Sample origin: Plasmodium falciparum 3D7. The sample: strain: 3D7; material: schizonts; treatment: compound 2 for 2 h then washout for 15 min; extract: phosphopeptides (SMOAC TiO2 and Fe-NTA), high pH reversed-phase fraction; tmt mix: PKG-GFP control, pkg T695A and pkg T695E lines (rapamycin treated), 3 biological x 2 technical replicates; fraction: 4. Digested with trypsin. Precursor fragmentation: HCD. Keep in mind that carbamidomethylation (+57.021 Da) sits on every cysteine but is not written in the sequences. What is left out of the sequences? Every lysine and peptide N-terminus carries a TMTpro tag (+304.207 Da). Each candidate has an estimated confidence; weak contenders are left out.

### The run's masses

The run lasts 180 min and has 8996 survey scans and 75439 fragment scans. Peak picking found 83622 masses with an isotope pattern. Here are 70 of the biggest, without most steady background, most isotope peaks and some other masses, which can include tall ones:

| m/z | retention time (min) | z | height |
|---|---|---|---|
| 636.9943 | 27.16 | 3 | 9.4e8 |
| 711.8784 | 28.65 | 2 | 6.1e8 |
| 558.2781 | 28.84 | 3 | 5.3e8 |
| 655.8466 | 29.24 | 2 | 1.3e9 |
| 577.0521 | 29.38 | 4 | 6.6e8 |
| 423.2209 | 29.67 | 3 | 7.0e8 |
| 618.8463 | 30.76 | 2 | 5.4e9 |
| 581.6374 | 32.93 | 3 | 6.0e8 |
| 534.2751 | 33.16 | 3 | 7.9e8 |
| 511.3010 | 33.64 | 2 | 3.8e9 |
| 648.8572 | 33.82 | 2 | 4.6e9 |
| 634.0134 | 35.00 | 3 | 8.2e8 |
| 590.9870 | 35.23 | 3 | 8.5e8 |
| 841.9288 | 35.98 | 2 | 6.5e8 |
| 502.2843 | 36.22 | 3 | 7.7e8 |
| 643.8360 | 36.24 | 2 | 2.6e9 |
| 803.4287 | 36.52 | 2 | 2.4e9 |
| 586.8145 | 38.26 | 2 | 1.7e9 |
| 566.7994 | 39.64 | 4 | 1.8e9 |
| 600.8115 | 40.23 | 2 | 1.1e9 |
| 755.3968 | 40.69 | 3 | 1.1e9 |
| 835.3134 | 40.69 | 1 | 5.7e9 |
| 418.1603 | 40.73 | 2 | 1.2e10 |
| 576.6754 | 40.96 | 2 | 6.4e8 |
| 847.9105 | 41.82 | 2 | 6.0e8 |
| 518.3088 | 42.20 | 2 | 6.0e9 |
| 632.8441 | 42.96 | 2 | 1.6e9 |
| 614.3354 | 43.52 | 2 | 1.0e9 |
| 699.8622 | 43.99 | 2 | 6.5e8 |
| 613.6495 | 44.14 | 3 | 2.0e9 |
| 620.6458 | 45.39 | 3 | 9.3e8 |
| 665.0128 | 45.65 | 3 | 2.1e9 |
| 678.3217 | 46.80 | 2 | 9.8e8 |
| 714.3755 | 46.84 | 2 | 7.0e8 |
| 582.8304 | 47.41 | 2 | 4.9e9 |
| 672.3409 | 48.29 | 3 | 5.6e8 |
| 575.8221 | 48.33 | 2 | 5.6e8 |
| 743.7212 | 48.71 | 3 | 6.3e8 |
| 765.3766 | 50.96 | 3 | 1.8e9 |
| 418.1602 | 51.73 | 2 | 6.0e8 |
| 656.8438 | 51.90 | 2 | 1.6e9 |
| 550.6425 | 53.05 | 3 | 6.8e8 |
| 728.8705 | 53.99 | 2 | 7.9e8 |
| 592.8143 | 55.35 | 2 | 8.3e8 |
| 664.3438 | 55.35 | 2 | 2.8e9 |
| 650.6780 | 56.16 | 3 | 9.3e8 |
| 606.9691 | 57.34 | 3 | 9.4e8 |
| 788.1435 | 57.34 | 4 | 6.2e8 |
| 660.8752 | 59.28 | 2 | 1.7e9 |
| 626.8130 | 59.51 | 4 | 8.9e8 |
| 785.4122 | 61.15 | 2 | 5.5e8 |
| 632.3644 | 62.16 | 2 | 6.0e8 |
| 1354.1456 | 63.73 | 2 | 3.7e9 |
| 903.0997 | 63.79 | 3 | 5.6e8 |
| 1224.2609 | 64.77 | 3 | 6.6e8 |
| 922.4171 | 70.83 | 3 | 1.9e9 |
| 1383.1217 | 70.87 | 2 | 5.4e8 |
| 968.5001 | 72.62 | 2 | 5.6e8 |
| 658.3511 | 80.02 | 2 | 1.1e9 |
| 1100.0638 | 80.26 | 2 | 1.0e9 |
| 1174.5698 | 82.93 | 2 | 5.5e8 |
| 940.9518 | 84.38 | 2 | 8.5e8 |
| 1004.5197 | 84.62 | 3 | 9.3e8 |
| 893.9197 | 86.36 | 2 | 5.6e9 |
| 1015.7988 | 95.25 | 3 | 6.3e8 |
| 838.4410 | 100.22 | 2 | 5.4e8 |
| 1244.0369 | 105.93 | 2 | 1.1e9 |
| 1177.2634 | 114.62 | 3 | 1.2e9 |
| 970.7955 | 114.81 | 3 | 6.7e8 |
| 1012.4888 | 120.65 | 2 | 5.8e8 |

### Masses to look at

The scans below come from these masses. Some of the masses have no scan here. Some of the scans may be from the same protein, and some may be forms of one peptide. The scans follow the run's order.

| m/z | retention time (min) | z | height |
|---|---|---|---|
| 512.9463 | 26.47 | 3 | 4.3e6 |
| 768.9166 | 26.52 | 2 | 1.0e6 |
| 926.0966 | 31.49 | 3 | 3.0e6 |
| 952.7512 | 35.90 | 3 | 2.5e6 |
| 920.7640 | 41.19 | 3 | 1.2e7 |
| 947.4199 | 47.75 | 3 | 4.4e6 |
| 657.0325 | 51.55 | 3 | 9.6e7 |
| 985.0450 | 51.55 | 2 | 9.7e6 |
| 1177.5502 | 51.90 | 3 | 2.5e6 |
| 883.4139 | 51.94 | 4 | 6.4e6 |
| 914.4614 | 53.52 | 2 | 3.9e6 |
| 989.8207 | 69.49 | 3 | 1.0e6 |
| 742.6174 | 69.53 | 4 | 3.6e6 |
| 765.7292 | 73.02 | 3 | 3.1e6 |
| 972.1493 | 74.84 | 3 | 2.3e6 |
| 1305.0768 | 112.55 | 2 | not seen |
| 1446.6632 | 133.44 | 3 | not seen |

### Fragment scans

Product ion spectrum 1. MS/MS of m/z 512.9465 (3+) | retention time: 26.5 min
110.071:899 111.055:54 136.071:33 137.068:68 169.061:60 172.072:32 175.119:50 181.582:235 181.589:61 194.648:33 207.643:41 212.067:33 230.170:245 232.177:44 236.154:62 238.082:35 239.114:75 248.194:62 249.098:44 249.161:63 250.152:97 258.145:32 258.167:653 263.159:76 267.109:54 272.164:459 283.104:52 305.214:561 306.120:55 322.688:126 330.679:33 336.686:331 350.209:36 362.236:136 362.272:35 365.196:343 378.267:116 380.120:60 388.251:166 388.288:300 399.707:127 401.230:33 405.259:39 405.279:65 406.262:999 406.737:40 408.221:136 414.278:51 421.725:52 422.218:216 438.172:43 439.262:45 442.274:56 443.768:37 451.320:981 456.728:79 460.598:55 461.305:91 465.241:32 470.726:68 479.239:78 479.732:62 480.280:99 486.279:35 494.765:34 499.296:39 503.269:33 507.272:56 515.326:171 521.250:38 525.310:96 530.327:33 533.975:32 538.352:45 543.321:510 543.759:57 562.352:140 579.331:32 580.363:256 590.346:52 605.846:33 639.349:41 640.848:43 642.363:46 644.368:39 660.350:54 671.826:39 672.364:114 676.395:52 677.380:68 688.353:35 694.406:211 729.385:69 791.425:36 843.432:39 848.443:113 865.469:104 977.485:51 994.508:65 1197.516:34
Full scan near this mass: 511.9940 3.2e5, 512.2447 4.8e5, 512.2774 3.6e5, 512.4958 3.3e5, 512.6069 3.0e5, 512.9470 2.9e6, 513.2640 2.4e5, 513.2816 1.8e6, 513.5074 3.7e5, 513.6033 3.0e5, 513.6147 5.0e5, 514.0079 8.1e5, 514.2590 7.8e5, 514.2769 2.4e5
Matched peaks:
- Imm-H, 110.071
- internal-GN, 172.072
- internal-HE-CO, 239.114
- internal-HE-H2O, 249.098
- b2-H2O++, 263.159
- internal-HE, 267.109
- b2++, 272.164
- whole tag, 305.214
- b3++, 336.686
- b4++, 365.196
- a1+, 378.267
- b1+, 406.262
- b5++, 422.218
- internal-HEGN, 438.172
- y1+, 451.320
- b6-NH3++, 470.726
- b6++, 479.239
- p-NH3+++, 507.272
- a2+, 515.326
- b2-H2O+, 525.310
- b2+, 543.321
- b7++, 543.759
- y2-H2O+, 562.352
- y2+, 580.363
- a3+, 644.368
- b3+, 672.364
- y3-H2O+, 676.395
- y3-NH3+, 677.380
- y3+, 694.406
- b4+, 729.385
- y4-NH3+, 791.425
- b5+, 843.432
- y5-NH3+, 848.443
- y5+, 865.469
- y6-NH3+, 977.485
- y6+, 994.508
Peptide call: THEGNNEK [very strong]
Protein: Alanine--tRNA ligase (PF3D7_1367700, Q8ID31)

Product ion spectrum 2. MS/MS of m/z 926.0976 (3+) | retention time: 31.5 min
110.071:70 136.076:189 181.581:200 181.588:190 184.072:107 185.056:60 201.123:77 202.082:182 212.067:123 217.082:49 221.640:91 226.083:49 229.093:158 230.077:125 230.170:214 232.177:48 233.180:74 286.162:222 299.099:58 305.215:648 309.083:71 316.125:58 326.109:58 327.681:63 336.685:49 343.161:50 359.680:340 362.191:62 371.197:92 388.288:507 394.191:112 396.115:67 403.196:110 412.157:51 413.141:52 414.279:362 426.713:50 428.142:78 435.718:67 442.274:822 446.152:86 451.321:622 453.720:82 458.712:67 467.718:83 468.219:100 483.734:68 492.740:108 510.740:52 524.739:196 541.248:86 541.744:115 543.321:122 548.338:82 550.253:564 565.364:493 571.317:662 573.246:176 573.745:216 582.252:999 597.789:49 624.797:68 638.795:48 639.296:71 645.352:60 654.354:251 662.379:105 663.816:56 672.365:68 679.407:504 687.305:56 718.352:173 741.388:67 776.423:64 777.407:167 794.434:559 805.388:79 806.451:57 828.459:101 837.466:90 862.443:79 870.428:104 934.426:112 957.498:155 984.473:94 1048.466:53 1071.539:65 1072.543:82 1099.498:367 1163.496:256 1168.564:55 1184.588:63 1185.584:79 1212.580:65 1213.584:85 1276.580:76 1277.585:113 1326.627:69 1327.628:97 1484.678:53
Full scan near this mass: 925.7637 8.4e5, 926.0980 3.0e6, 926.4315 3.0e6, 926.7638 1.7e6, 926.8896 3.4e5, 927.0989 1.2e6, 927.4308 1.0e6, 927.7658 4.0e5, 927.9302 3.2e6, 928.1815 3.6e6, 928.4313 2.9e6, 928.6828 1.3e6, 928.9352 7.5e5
Matched peaks:
- Imm-H, 110.071
- Imm-Y, 136.076
- internal-NS-H2O, 184.072
- internal-NS, 202.082
- internal-SE, 217.082
- b1++, 221.640
- internal-NN, 229.093
- internal-ND, 230.077
- b2++, 286.162
- whole tag, 305.215
- internal-NSN, 316.125
- internal-NDI, 343.161
- b3++, 359.680
- b4-H2O++, 394.191
- b4++, 403.196
- a1+, 414.279
- b1+, 442.274
- internal-SEND, 446.152
- y1+, 451.321
- b5-H2O++, 458.712
- b5++, 467.718
- b6++, 524.739
- a2+, 543.321
- y2-NH3+, 548.338
- y2+, 565.364
- b2+, 571.317
- b7-H2O++, 573.246
- b7-NH3++, 573.745
- b7++, 582.252
- b8++, 638.795
- b8++ isotope, 639.296
- b3-CH4SO+, 654.354
- y3-NH3+, 662.379
- y3+, 679.407
- b9-NH3++, 687.305
- b3+, 718.352
- b4-CH4SO+, 741.388
- y4-H2O+, 776.423
- y4-NH3+, 777.407
- y4+, 794.434
- b4+, 805.388
- b5-CH4SO+, 870.428
- b5+, 934.426
- y5+, 957.498
- b6-CH4SO+, 984.473
- b6+, 1048.466
- y6+, 1071.539
- y6+ isotope, 1072.543
- b7-CH4SO+, 1099.498
- b7+, 1163.496
- y7-NH3+, 1168.564
- y7+, 1185.584
- b8-CH4SO+, 1212.580
- b8-CH4SO+ isotope, 1213.584
- b8+, 1276.580
- b8+ isotope, 1277.585
- b9-CH4SO+, 1326.627
- b9-CH4SO+ isotope, 1327.628
Peptide call: HEM(ox)SENDINSNNNYDNNK [very strong]
Protein: Alanine--tRNA ligase (PF3D7_1367700, Q8ID31)

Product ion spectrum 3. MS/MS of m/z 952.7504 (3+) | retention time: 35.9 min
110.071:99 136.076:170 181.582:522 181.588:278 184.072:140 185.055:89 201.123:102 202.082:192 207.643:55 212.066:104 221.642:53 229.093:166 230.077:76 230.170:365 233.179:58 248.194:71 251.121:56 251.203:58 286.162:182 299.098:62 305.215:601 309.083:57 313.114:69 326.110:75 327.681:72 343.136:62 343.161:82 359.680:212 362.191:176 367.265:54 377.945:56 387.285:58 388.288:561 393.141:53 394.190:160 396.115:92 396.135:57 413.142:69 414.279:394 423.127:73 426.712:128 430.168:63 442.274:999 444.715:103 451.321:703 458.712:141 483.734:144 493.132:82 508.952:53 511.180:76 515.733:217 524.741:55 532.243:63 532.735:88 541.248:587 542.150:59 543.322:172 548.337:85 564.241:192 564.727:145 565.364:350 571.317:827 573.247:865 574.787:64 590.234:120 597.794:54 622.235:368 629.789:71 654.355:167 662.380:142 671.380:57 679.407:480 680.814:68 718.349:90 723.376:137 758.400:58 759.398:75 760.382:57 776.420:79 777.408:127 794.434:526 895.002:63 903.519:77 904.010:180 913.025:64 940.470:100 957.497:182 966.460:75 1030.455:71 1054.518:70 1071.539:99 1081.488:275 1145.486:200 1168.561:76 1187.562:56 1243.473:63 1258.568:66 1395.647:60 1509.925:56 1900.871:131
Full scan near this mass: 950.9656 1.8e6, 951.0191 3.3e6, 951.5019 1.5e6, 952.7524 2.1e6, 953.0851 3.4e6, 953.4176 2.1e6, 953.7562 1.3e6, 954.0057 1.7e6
Compared with scan 2, this peptide measures about 79.96 Da heavier. Shared peaks include scan 2's b3+, b3++, y1+, y2+, y3+, y4+, y5+ and y6+. Shifted by that mass, divided by the ion's charge: scan 2's b6++ to 564.727, b7+ to 1243.473, b7++ to 622.235.
Matched peaks:
- Imm-H, 110.071
- Imm-Y, 136.076
- internal-NS-H2O, 184.072
- internal-NS, 202.082
- b1++, 221.642
- internal-NN, 229.093
- internal-ND, 230.077
- b2++, 286.162
- whole tag, 305.215
- internal-NNN, 343.136
- internal-NDI, 343.161
- b3++, 359.680
- internal-NYD, 393.141
- b4-H3PO4++, 394.190
- a1+, 414.279
- internal-NSNN, 430.168
- b1+, 442.274
- y1+, 451.321
- b5-H3PO4++, 458.712
- b6-H3PO4++, 515.733
- a2+, 543.322
- y2-NH3+, 548.337
- b6++, 564.727
- y2+, 565.364
- b2+, 571.317
- b7-H3PO4++, 573.247
- b7++, 622.235
- b8-H3PO4++, 629.789
- b3-CH4SO+, 654.355
- y3-NH3+, 662.380
- y3+, 679.407
- b3+, 718.349
- y4-H2O+, 776.420
- y4-NH3+, 777.408
- y4+, 794.434
- y5-NH3+, 940.470
- y5+, 957.497
- b6-H3PO4+, 1030.455
- y6-NH3+, 1054.518
- y6+, 1071.539
- b7-H3PO4+, 1145.486
- y7-NH3+, 1168.561
- b7+, 1243.473
- b8-H3PO4+, 1258.568
Peptide call: HEM(ox)S(ph)ENDINSNNNYDNNK [very strong]
Protein: Alanine--tRNA ligase (PF3D7_1367700, Q8ID31)

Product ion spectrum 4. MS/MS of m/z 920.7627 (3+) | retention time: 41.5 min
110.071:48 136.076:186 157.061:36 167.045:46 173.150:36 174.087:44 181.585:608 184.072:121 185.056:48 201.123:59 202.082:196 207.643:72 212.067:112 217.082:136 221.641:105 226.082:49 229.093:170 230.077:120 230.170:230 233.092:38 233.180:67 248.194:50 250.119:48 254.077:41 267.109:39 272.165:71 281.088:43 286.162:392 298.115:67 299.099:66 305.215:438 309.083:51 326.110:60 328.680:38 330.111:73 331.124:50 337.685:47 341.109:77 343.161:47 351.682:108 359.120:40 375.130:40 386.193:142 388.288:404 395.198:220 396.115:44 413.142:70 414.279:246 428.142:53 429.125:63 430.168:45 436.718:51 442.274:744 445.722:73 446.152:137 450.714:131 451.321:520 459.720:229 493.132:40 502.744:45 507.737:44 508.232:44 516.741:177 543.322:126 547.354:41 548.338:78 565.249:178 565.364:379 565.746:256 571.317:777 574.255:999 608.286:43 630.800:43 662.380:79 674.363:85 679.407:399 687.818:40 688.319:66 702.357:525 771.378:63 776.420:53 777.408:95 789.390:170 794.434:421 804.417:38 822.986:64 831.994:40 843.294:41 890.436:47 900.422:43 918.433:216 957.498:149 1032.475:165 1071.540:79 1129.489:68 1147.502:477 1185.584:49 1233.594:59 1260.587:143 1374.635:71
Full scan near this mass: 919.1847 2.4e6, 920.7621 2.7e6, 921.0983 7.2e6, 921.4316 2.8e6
Against scan 2, this peptide measures about 16.00 Da lighter. Shared peaks include that scan's b2++, y1+, y2+, y3+, y4+, y5+, y6+ and y7+. Moved by the same mass, divided by the ion's charge: that scan's b3+ to 702.357, b3++ to 351.682, b4+ to 789.390, b4++ to 395.198, b5+ to 918.433.
Matched peaks:
- Imm-H, 110.071
- Imm-Y, 136.076
- internal-NS-CO, 174.087
- internal-NS-H2O, 184.072
- internal-NS, 202.082
- internal-SE, 217.082
- b1++, 221.641
- internal-NN, 229.093
- internal-ND, 230.077
- b2++, 286.162
- whole tag, 305.215
- internal-SEN, 331.124
- internal-END-H2O, 341.109
- internal-NDI, 343.161
- b3++, 351.682
- internal-END, 359.120
- b4-H2O++, 386.193
- b4++, 395.198
- a1+, 414.279
- internal-NSNN, 430.168
- b1+, 442.274
- internal-SEND, 446.152
- b5-H2O++, 450.714
- y1+, 451.321
- b5++, 459.720
- b6-H2O++, 507.737
- b6-NH3++, 508.232
- b6++, 516.741
- a2+, 543.322
- y2-H2O+, 547.354
- y2-NH3+, 548.338
- b7-H2O++, 565.249
- y2+, 565.364
- b7-NH3++, 565.746
- b2+, 571.317
- b7++, 574.255
- b8++, 630.800
- y3-NH3+, 662.380
- a3+, 674.363
- y3+, 679.407
- b9++, 687.818
- b9++ isotope, 688.319
- b3+, 702.357
- b4-H2O+, 771.378
- y4-H2O+, 776.420
- y4-NH3+, 777.408
- b4+, 789.390
- y4+, 794.434
- a5+, 890.436
- b5-H2O+, 900.422
- b5+, 918.433
- y5+, 957.498
- b6+, 1032.475
- y6+, 1071.540
- b7-H2O+, 1129.489
- b7+, 1147.502
- y7+, 1185.584
- b8+, 1260.587
- b9+, 1374.635
Peptide call: HEMSENDINSNNNYDNNK [very strong]
Protein: Alanine--tRNA ligase (PF3D7_1367700, Q8ID31)

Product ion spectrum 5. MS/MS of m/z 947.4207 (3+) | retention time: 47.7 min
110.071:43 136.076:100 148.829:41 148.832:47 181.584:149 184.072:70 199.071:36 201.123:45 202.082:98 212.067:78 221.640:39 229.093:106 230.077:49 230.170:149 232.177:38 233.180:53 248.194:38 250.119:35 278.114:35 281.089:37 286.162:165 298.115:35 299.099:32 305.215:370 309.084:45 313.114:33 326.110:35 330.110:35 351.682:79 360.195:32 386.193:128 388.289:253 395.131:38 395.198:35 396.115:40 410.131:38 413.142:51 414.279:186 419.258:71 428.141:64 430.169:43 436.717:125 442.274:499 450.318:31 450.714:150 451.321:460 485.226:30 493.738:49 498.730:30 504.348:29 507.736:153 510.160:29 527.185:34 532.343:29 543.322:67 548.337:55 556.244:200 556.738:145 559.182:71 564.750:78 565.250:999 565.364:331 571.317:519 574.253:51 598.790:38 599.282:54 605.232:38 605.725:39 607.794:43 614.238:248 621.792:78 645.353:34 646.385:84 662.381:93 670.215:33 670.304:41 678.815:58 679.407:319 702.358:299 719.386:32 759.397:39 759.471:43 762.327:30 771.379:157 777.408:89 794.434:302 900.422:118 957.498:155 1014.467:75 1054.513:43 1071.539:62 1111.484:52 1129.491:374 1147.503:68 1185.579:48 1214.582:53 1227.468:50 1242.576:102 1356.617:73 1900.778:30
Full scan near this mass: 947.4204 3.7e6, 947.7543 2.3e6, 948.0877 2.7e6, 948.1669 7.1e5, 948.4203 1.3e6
Compared with scan 3, the neutral mass is about 15.99 Da lighter. Shared peaks include scan 3's b2+, b2++, y1+, y2+, y3+, y4+, y5+ and y6+. Moved by the same mass, divided by the ion's charge: scan 3's b3+ to 702.358, b3++ to 351.682, b7+ to 1227.468, b7++ to 614.238.
Matched peaks:
- Imm-H, 110.071
- Imm-Y, 136.076
- internal-NS-H2O, 184.072
- internal-NS, 202.082
- b1++, 221.640
- internal-NN, 229.093
- internal-ND, 230.077
- internal-NY-CO, 250.119
- internal-NY, 278.114
- b2++, 286.162
- whole tag, 305.215
- b3++, 351.682
- b4-H3PO4++, 386.193
- a1+, 414.279
- internal-NSNN, 430.169
- b1+, 442.274
- b5-H3PO4++, 450.714
- y1+, 451.321
- b6-H3PO4++, 507.736
- a2+, 543.322
- y2-NH3+, 548.337
- b7-H3PO4++, 565.250
- y2+, 565.364
- b2+, 571.317
- b7-H2O++, 605.232
- b7-NH3++, 605.725
- b7++, 614.238
- b8-H3PO4++, 621.792
- y3-NH3+, 662.381
- b9-H3PO4++, 678.815
- y3+, 679.407
- b3+, 702.358
- b4-H3PO4+, 771.379
- y4-NH3+, 777.408
- y4+, 794.434
- b5-H3PO4+, 900.422
- y5+, 957.498
- b6-H3PO4+, 1014.467
- y6-NH3+, 1054.513
- y6+, 1071.539
- b7-H3PO4+, 1129.491
- y7+, 1185.579
- b7+, 1227.468
- b8-H3PO4+, 1242.576
- b9-H3PO4+, 1356.617
Peptide call: HEMS(ph)ENDINSNNNYDNNK [very strong]
Protein: Alanine--tRNA ligase (PF3D7_1367700, Q8ID31)

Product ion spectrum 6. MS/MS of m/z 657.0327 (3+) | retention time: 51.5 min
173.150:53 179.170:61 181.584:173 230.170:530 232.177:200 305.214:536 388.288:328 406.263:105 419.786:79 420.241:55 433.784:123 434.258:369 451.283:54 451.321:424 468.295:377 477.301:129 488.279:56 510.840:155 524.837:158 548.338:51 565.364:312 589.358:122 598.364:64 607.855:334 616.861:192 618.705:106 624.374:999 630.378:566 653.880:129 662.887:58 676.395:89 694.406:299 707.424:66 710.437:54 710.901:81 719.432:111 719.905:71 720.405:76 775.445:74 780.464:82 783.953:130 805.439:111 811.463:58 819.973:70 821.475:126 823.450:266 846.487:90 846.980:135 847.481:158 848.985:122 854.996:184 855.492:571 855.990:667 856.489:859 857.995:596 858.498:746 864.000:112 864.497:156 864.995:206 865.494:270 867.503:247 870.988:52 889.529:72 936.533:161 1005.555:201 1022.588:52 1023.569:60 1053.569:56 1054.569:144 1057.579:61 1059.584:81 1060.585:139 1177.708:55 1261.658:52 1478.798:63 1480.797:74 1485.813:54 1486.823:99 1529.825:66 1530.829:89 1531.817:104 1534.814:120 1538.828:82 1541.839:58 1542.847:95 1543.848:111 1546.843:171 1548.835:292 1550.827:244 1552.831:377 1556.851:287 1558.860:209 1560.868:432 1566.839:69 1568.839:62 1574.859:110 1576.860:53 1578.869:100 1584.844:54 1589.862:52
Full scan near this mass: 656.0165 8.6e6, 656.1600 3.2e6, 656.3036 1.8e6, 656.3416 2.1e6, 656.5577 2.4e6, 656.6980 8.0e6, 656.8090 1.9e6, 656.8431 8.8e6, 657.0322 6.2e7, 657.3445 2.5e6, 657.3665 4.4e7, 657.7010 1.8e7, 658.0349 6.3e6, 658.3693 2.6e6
Matched peaks:
- whole tag, 305.214
- a1+, 406.263
- b2++, 433.784
- b1+, 434.258
- y1+, 451.321
- b3-H3PO4++, 468.295
- b4-H3PO4++, 524.837
- y2-NH3+, 548.338
- y2+, 565.364
- b5-H3PO4++, 589.358
- p-H3PO4+++, 624.374
- b6-H3PO4++, 653.880
- y3-H2O+, 676.395
- y3+, 694.406
- b7-H3PO4++, 710.901
- y7-H3PO4++, 719.432
- y4-H2O+, 805.439
- y4+, 823.450
- y5+, 936.533
- a3+, 1005.555
- b5-H3PO4+, 1177.708
Peptide call: EKS(ph)IEENK [very strong]
Protein: Alanine--tRNA ligase (PF3D7_1367700, Q8ID31)

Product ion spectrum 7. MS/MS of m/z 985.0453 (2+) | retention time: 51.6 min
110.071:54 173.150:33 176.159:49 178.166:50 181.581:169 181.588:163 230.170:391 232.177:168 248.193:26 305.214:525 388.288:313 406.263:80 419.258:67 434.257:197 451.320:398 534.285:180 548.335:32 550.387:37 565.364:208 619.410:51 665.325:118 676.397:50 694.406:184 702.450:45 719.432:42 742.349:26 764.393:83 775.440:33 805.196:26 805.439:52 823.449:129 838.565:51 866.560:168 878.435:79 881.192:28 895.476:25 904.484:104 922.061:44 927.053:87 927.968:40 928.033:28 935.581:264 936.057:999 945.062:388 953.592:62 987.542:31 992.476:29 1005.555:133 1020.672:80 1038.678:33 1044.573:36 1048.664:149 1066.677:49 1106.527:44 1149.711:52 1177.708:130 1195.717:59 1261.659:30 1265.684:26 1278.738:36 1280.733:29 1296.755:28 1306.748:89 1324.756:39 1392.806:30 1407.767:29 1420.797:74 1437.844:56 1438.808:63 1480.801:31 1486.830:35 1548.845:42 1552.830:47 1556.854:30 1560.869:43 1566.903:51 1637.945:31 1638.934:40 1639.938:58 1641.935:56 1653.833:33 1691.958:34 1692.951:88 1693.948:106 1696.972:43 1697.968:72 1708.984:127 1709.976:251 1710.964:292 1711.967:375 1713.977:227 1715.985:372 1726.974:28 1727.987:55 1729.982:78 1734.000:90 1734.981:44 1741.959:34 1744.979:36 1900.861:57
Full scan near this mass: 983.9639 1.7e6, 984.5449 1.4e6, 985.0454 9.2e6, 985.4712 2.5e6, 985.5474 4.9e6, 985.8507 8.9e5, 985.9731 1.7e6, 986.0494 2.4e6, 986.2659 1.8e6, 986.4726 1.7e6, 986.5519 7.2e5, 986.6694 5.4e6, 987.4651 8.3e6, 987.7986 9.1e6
Same neutral mass as scan 6, in a different charge state and at about the same time. Recurring here: that scan's b1+, y1+, y2+, y3+ and y4+.
Matched peaks:
- whole tag, 305.214
- a1+, 406.263
- b1+, 434.257
- y1+, 451.320
- y2-NH3+, 548.335
- y2+, 565.364
- y3-H2O+, 676.397
- y3+, 694.406
- y7-H3PO4++, 719.432
- y4-H2O+, 805.439
- y4+, 823.449
- a2+, 838.565
- b2+, 866.560
- b3-H3PO4+, 935.581
- p-H3PO4++, 936.057
- a3+, 1005.555
- b4-H3PO4+, 1048.664
- b5-H3PO4+, 1177.708
- b6-H3PO4+, 1306.748
- b7-H3PO4+, 1420.797
- y7-H3PO4+, 1437.844
Peptide call: EKS(ph)IEENK [very strong]
Protein: Alanine--tRNA ligase (PF3D7_1367700, Q8ID31)

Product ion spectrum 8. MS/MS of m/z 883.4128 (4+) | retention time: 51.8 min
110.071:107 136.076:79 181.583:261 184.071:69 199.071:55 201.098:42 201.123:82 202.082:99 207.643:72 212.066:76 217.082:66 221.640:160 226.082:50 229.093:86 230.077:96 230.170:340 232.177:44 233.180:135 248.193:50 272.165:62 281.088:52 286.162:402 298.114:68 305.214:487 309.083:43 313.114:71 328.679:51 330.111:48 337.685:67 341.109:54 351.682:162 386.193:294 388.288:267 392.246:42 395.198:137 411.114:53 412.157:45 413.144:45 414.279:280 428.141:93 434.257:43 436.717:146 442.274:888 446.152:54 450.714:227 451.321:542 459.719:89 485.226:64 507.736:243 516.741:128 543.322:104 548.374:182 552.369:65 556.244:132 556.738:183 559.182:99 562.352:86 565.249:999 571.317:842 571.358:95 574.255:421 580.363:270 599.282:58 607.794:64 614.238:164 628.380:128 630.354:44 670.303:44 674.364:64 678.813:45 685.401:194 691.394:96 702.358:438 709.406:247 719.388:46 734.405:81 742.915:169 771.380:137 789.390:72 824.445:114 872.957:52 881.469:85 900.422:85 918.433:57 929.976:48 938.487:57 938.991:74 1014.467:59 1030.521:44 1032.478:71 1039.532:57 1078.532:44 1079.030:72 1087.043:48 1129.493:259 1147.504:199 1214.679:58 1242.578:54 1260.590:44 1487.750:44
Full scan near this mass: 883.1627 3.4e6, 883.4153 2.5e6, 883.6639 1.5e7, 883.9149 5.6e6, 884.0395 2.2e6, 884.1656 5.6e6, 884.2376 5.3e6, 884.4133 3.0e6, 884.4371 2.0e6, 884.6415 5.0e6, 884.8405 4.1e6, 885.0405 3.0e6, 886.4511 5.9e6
Against scan 5, this peptide measures about 690.38 Da heavier. The peaks in common include that scan's b1+, b1++, b2+, b2++, b3+, b3++ and y1+.
Matched peaks:
- Imm-H, 110.071
- Imm-Y, 136.076
- internal-SE-H2O, 199.071
- internal-NN-CO, 201.098
- internal-ND-CO, 202.082
- internal-SE, 217.082
- b1++, 221.640
- internal-NN, 229.093
- internal-ND, 230.077
- b2++, 286.162
- whole tag, 305.214
- b3++, 351.682
- b4-H2O++, 386.193
- b4++, 395.198
- a1+, 414.279
- b1+, 442.274
- internal-SEND, 446.152
- b5-H2O++, 450.714
- y1+, 451.321
- b5++, 459.719
- b6-H2O++, 507.736
- b6++, 516.741
- a2+, 543.322
- y2-H2O+, 562.352
- b7-H2O++, 565.249
- b2+, 571.317
- y4++, 571.358
- b7++, 574.255
- y2+, 580.363
- y5++, 628.380
- a3+, 674.364
- b9-H2O++, 678.813
- y6++, 685.401
- y3-H2O+, 691.394
- b3+, 702.358
- y3+, 709.406
- y7-NH3++, 734.405
- y7++, 742.915
- b4-H2O+, 771.380
- b4+, 789.390
- y8++, 824.445
- y9-NH3++, 872.957
- y9++, 881.469
- b5-H2O+, 900.422
- b5+, 918.433
- y10-NH3++, 929.976
- y10++, 938.487
- y10++ isotope, 938.991
- b6-H2O+, 1014.467
- b6+, 1032.478
- y13-H3PO4++, 1087.043
- b7-H2O+, 1129.493
- b7+, 1147.504
- b8-H2O+, 1242.578
- b8+, 1260.590
Peptide call: HEMSENDINS(ph)NNNYDNNKEEK [very strong]
Protein: Alanine--tRNA ligase (PF3D7_1367700, Q8ID31)

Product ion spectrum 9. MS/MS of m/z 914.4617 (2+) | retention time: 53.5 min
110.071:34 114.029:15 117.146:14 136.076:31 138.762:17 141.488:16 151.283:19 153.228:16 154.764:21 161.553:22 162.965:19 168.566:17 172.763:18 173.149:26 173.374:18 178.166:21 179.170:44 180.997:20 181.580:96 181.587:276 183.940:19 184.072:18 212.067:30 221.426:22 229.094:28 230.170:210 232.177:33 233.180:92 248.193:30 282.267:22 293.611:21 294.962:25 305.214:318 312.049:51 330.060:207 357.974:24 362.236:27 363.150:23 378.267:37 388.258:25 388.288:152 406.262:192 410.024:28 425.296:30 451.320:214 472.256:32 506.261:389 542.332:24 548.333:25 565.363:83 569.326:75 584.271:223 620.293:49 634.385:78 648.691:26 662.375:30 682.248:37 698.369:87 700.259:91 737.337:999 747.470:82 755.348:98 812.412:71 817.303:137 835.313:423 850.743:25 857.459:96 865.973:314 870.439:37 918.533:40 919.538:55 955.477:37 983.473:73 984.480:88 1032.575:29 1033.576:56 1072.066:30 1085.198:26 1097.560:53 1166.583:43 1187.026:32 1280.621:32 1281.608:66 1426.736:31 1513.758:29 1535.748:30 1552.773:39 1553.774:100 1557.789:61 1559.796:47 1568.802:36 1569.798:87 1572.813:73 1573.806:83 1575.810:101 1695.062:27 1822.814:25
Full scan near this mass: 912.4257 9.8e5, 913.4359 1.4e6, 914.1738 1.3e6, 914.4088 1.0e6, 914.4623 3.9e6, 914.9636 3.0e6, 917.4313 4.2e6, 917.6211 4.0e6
Matched peaks:
- Imm-Y, 136.076
- whole tag, 305.214
- a1+, 378.267
- b1+, 406.262
- y1+, 451.320
- y2-NH3+, 548.333
- y2+, 565.363
- b2+, 569.326
- y3-H3PO4+, 634.385
- b3+, 698.369
- y4-H3PO4+, 747.470
- b4+, 812.412
- y6-H3PO4+, 918.533
- a6+, 955.477
- b6+, 983.473
- b6+ isotope, 984.480
- y7-H3PO4+, 1032.575
Peptide call: TYENGNLS(ph)NK [strong]
Protein: Patatin-like phospholipase, putative (PF3D7_0924000, Q8I2R7)

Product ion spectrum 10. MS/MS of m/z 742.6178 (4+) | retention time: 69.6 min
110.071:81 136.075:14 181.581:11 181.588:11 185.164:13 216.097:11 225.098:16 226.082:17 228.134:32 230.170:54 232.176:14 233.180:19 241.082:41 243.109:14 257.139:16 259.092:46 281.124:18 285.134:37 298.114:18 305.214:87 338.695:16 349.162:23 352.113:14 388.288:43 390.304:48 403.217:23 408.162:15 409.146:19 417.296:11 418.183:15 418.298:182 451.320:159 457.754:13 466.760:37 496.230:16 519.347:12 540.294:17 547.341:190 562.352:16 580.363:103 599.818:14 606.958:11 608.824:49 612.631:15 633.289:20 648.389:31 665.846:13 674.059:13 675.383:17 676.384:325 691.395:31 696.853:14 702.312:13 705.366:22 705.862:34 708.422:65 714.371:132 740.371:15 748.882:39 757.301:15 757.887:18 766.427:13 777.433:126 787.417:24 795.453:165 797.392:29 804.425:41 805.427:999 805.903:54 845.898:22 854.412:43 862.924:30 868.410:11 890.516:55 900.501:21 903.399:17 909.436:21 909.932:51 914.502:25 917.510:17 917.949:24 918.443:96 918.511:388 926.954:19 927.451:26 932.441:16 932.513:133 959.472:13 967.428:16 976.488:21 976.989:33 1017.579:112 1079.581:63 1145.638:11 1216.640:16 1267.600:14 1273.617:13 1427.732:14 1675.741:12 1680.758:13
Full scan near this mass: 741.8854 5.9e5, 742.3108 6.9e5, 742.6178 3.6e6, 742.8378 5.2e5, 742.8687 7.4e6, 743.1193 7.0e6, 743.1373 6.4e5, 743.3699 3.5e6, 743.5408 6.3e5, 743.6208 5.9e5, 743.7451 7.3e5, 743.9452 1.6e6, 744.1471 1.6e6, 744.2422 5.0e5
Matched peaks:
- Imm-H, 110.071
- internal-SQ, 216.097
- internal-HS, 225.098
- internal-VQ, 228.134
- internal-EE-H2O, 241.082
- internal-QN, 243.109
- internal-HF-CO, 257.139
- internal-EE, 259.092
- internal-HF, 285.134
- whole tag, 305.214
- internal-PNH, 349.162
- a1+, 390.304
- b1+, 418.298
- y1+, 451.320
- y5-H2O++, 457.754
- y5++, 466.760
- internal-PNHF, 496.230
- a2+, 519.347
- y6++, 540.294
- b2+, 547.341
- y2-H2O+, 562.352
- y2+, 580.363
- y7-H2O++, 599.818
- y7++, 608.824
- internal-PNHFH, 633.289
- a3+, 648.389
- y8++, 665.846
- b3+, 676.384
- y3-NH3+, 691.395
- y9-H2O++, 705.366
- y9-NH3++, 705.862
- y3+, 708.422
- y9++, 714.371
- y10-H3PO4++, 748.882
- a4+, 777.433
- b4-H2O+, 787.417
- y4+, 795.453
- b4+, 805.427
- y11-H3PO4++, 805.903
- y12-H3PO4++, 862.924
- a5+, 890.516
- b5-H2O+, 900.501
- y12-NH3++, 903.399
- y5-H2O+, 914.502
- b5+, 918.511
- y13-H3PO4++, 926.954
- y13-H3PO4++ isotope, 927.451
- y5+, 932.513
- y13-NH3++, 967.428
- y14-H3PO4++, 976.488
- y14-H3PO4++ isotope, 976.989
- b6+, 1017.579
- y6+, 1079.581
- b7+, 1145.638
- y7+, 1216.640
- y9+, 1427.732
Peptide call: IEEEIVQNNS(ph)PNHFHSQEK [very strong]
Protein: Zinc finger protein, putative (PF3D7_1134600, Q8II18)

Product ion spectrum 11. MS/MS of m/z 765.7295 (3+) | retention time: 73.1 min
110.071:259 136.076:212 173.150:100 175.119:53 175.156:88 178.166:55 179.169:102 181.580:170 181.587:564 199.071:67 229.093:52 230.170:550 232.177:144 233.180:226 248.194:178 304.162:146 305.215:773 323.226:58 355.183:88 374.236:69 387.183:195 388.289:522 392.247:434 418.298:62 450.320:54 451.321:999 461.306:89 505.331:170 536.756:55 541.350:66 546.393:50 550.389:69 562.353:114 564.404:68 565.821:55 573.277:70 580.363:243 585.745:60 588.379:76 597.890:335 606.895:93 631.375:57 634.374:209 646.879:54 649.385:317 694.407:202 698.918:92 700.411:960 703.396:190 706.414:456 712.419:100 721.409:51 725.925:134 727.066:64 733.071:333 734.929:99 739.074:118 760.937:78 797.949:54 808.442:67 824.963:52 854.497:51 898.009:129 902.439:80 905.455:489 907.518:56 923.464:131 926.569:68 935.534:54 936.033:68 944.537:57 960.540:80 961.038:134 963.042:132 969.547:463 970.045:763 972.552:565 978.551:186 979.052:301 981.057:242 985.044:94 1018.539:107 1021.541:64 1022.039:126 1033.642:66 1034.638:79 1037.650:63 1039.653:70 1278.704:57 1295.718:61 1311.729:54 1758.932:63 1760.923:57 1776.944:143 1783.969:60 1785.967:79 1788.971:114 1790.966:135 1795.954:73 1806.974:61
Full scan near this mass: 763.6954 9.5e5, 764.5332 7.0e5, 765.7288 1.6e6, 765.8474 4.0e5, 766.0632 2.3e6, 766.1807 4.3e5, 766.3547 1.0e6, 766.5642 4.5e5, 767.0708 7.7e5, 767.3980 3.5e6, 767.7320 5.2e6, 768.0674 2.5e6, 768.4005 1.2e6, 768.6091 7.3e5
Matched peaks:
- whole tag, 305.215
- b1+, 392.247
- y1+, 451.321
- b2+, 505.331
- y4-H3PO4++, 541.350
- y2-H2O+, 562.353
- y2+, 580.363
- y5-H3PO4++, 597.890
- b3+, 634.374
- y5++, 646.879
- y3-H3PO4+, 649.385
- y7-H3PO4++, 698.918
- b4-H3PO4+, 703.396
- b8-H3PO4++, 725.925
- p-H3PO4+++, 733.071
- b6-H3PO4+, 905.455
- b7-H3PO4+, 1018.539
Peptide call: SLES(ph)SDIKS(ph)EK [weak] or SLESS(ph)DIKS(ph)EK [weak]
The fragments leave the site open.
Protein: Patatin-like phospholipase, putative (PF3D7_0924000, Q8I2R7)

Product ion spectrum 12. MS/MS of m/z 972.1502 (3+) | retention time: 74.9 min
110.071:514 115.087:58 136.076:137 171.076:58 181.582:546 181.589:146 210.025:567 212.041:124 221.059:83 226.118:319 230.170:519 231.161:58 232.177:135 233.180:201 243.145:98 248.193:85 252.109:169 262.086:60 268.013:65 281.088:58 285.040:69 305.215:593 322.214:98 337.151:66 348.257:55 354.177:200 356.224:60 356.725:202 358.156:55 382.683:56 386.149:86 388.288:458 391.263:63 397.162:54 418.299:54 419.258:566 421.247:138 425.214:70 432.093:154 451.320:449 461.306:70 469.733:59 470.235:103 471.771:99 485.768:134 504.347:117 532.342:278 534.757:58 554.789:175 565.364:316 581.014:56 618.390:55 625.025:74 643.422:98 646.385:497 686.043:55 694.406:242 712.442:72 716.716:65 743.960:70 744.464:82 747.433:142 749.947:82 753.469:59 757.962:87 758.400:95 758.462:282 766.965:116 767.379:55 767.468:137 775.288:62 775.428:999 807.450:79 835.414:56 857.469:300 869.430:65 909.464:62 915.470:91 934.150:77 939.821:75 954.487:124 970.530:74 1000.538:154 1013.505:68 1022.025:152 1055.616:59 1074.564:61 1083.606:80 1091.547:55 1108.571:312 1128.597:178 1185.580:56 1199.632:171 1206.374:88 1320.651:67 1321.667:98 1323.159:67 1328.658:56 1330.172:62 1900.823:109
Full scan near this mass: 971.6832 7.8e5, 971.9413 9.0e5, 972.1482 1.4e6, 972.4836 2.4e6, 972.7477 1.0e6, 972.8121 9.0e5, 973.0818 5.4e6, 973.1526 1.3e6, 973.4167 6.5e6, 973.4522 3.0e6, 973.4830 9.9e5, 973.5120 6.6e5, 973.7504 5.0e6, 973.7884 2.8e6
Matched peaks:
- Imm-H, 110.071
- Imm-Y, 136.076
- whole tag, 305.215
- internal-PQQ, 354.177
- a1+, 391.263
- b1+, 419.258
- internal-PQQA, 425.214
- y1+, 451.320
- a2+, 504.347
- b2+, 532.342
- y6++, 554.789
- y2+, 565.364
- a3+, 618.390
- b3+, 646.385
- y3+, 694.406
- a4+, 747.433
- b4-NH3+, 758.400
- b4+, 775.428
- y4+, 857.469
- y5-NH3+, 954.487
- b6+, 1000.538
- y6-NH3+, 1091.547
- y6+, 1108.571
- b7+, 1128.597
- b8+, 1199.632
Peptide call: NLNEPQQAIS(ph)NNVHNYENK [very strong]
Protein: Patatin-like phospholipase, putative (PF3D7_0924000, Q8I2R7)

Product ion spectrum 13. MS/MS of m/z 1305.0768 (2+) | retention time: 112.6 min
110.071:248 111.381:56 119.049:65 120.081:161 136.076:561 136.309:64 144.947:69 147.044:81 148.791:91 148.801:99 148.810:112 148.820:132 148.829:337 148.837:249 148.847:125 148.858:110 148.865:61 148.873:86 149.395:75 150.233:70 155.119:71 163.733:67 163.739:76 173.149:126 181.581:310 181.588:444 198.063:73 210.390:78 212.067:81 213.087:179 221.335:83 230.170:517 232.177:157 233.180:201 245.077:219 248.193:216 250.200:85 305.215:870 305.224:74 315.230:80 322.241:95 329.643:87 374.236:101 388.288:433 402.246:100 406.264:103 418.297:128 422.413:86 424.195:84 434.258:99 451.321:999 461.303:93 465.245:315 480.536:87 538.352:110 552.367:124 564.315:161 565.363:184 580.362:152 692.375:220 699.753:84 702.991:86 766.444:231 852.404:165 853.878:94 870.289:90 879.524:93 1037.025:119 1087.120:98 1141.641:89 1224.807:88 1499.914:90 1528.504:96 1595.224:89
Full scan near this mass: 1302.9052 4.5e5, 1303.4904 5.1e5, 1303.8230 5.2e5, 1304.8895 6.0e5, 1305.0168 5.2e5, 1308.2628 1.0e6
Matched peaks:
- whole tag, 305.215
- y1+, 451.321
- b1+, 465.245
- b2+, 564.315
- y2+, 580.362
- b3+, 692.375
- y3+, 766.444
- b4+, 852.404
- y4+, 879.524
Peptide call: CVQCTS(ph)DNS(ph)VDIWEK [very weak] or CVQCT(ph)S(ph)DNSVDIWEK [very weak] or CVQCT(ph)SDNS(ph)VDIWEK [very weak]
The fragments leave the site open.
Protein: CLU central domain-containing protein (PF3D7_0908500, C0H527)

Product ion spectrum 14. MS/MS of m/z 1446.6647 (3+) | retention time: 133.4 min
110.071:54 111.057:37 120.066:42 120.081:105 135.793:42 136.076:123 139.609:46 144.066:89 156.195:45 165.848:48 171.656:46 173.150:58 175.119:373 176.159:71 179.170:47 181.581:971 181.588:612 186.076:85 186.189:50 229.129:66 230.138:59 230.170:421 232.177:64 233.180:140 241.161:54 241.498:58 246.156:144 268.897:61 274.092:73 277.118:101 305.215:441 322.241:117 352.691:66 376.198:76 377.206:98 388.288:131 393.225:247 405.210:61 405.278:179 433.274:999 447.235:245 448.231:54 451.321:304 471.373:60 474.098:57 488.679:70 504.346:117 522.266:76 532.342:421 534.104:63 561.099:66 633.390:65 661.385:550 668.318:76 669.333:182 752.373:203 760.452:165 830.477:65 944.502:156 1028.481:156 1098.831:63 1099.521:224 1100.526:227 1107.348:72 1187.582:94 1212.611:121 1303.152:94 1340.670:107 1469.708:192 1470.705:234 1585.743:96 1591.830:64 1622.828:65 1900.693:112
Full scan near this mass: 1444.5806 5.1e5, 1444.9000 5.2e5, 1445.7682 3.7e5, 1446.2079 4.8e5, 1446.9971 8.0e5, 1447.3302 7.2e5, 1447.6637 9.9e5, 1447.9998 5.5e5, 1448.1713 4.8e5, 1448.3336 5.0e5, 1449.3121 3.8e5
Matched peaks: no assignments
Peptide call: unknown

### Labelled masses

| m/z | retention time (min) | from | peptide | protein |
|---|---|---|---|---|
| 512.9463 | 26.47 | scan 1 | THEGNNEK | Alanine--tRNA ligase (Q8ID31) |
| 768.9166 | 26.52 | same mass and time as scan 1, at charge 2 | THEGNNEK | Alanine--tRNA ligase (Q8ID31) |
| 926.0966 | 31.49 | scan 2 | HEM(ox)SENDINSNNNYDNNK | Alanine--tRNA ligase (Q8ID31) |
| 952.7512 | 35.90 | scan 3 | HEM(ox)S(ph)ENDINSNNNYDNNK | Alanine--tRNA ligase (Q8ID31) |
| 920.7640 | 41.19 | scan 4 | HEMSENDINSNNNYDNNK | Alanine--tRNA ligase (Q8ID31) |
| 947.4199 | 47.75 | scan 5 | HEMS(ph)ENDINSNNNYDNNK | Alanine--tRNA ligase (Q8ID31) |
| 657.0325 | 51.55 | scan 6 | EKS(ph)IEENK | Alanine--tRNA ligase (Q8ID31) |
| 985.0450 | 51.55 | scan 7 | EKS(ph)IEENK | Alanine--tRNA ligase (Q8ID31) |
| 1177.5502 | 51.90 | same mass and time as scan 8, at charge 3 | HEMSENDINS(ph)NNNYDNNKEEK | Alanine--tRNA ligase (Q8ID31) |
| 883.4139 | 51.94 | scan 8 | HEMSENDINS(ph)NNNYDNNKEEK | Alanine--tRNA ligase (Q8ID31) |
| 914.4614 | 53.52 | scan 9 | TYENGNLS(ph)NK | Patatin-like phospholipase, putative (Q8I2R7) |
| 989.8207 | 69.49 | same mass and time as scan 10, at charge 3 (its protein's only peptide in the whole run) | IEEEIVQNNS(ph)PNHFHSQEK | Zinc finger protein, putative (Q8II18) (rests on one peptide) |
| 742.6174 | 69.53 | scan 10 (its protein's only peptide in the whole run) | IEEEIVQNNS(ph)PNHFHSQEK | Zinc finger protein, putative (Q8II18) (rests on one peptide) |
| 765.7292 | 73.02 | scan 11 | SLES(ph)SDIKS(ph)EK (site uncertain) | Patatin-like phospholipase, putative (Q8I2R7) |
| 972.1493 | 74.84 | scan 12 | NLNEPQQAIS(ph)NNVHNYENK | Patatin-like phospholipase, putative (Q8I2R7) |
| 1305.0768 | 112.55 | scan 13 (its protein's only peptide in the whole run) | CVQCTS(ph)DNS(ph)VDIWEK (site uncertain) | CLU central domain-containing protein (C0H527) (rests on one peptide) |
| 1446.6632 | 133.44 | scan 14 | no label | - |

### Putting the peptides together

- Scans 1, 2, 3, 4, 5, 6, 7 and 8: 4 peptides of Alanine--tRNA ligase (PF3D7_1367700, Q8ID31). These scans cover residues 925-932 and 1037-1065 of its 1408 residues.
- Scans 9, 11 and 12: 3 peptides of Patatin-like phospholipase, putative (PF3D7_0924000, Q8I2R7). These scans cover residues 799-809, 840-858 and 1087-1096 of its 1292 residues.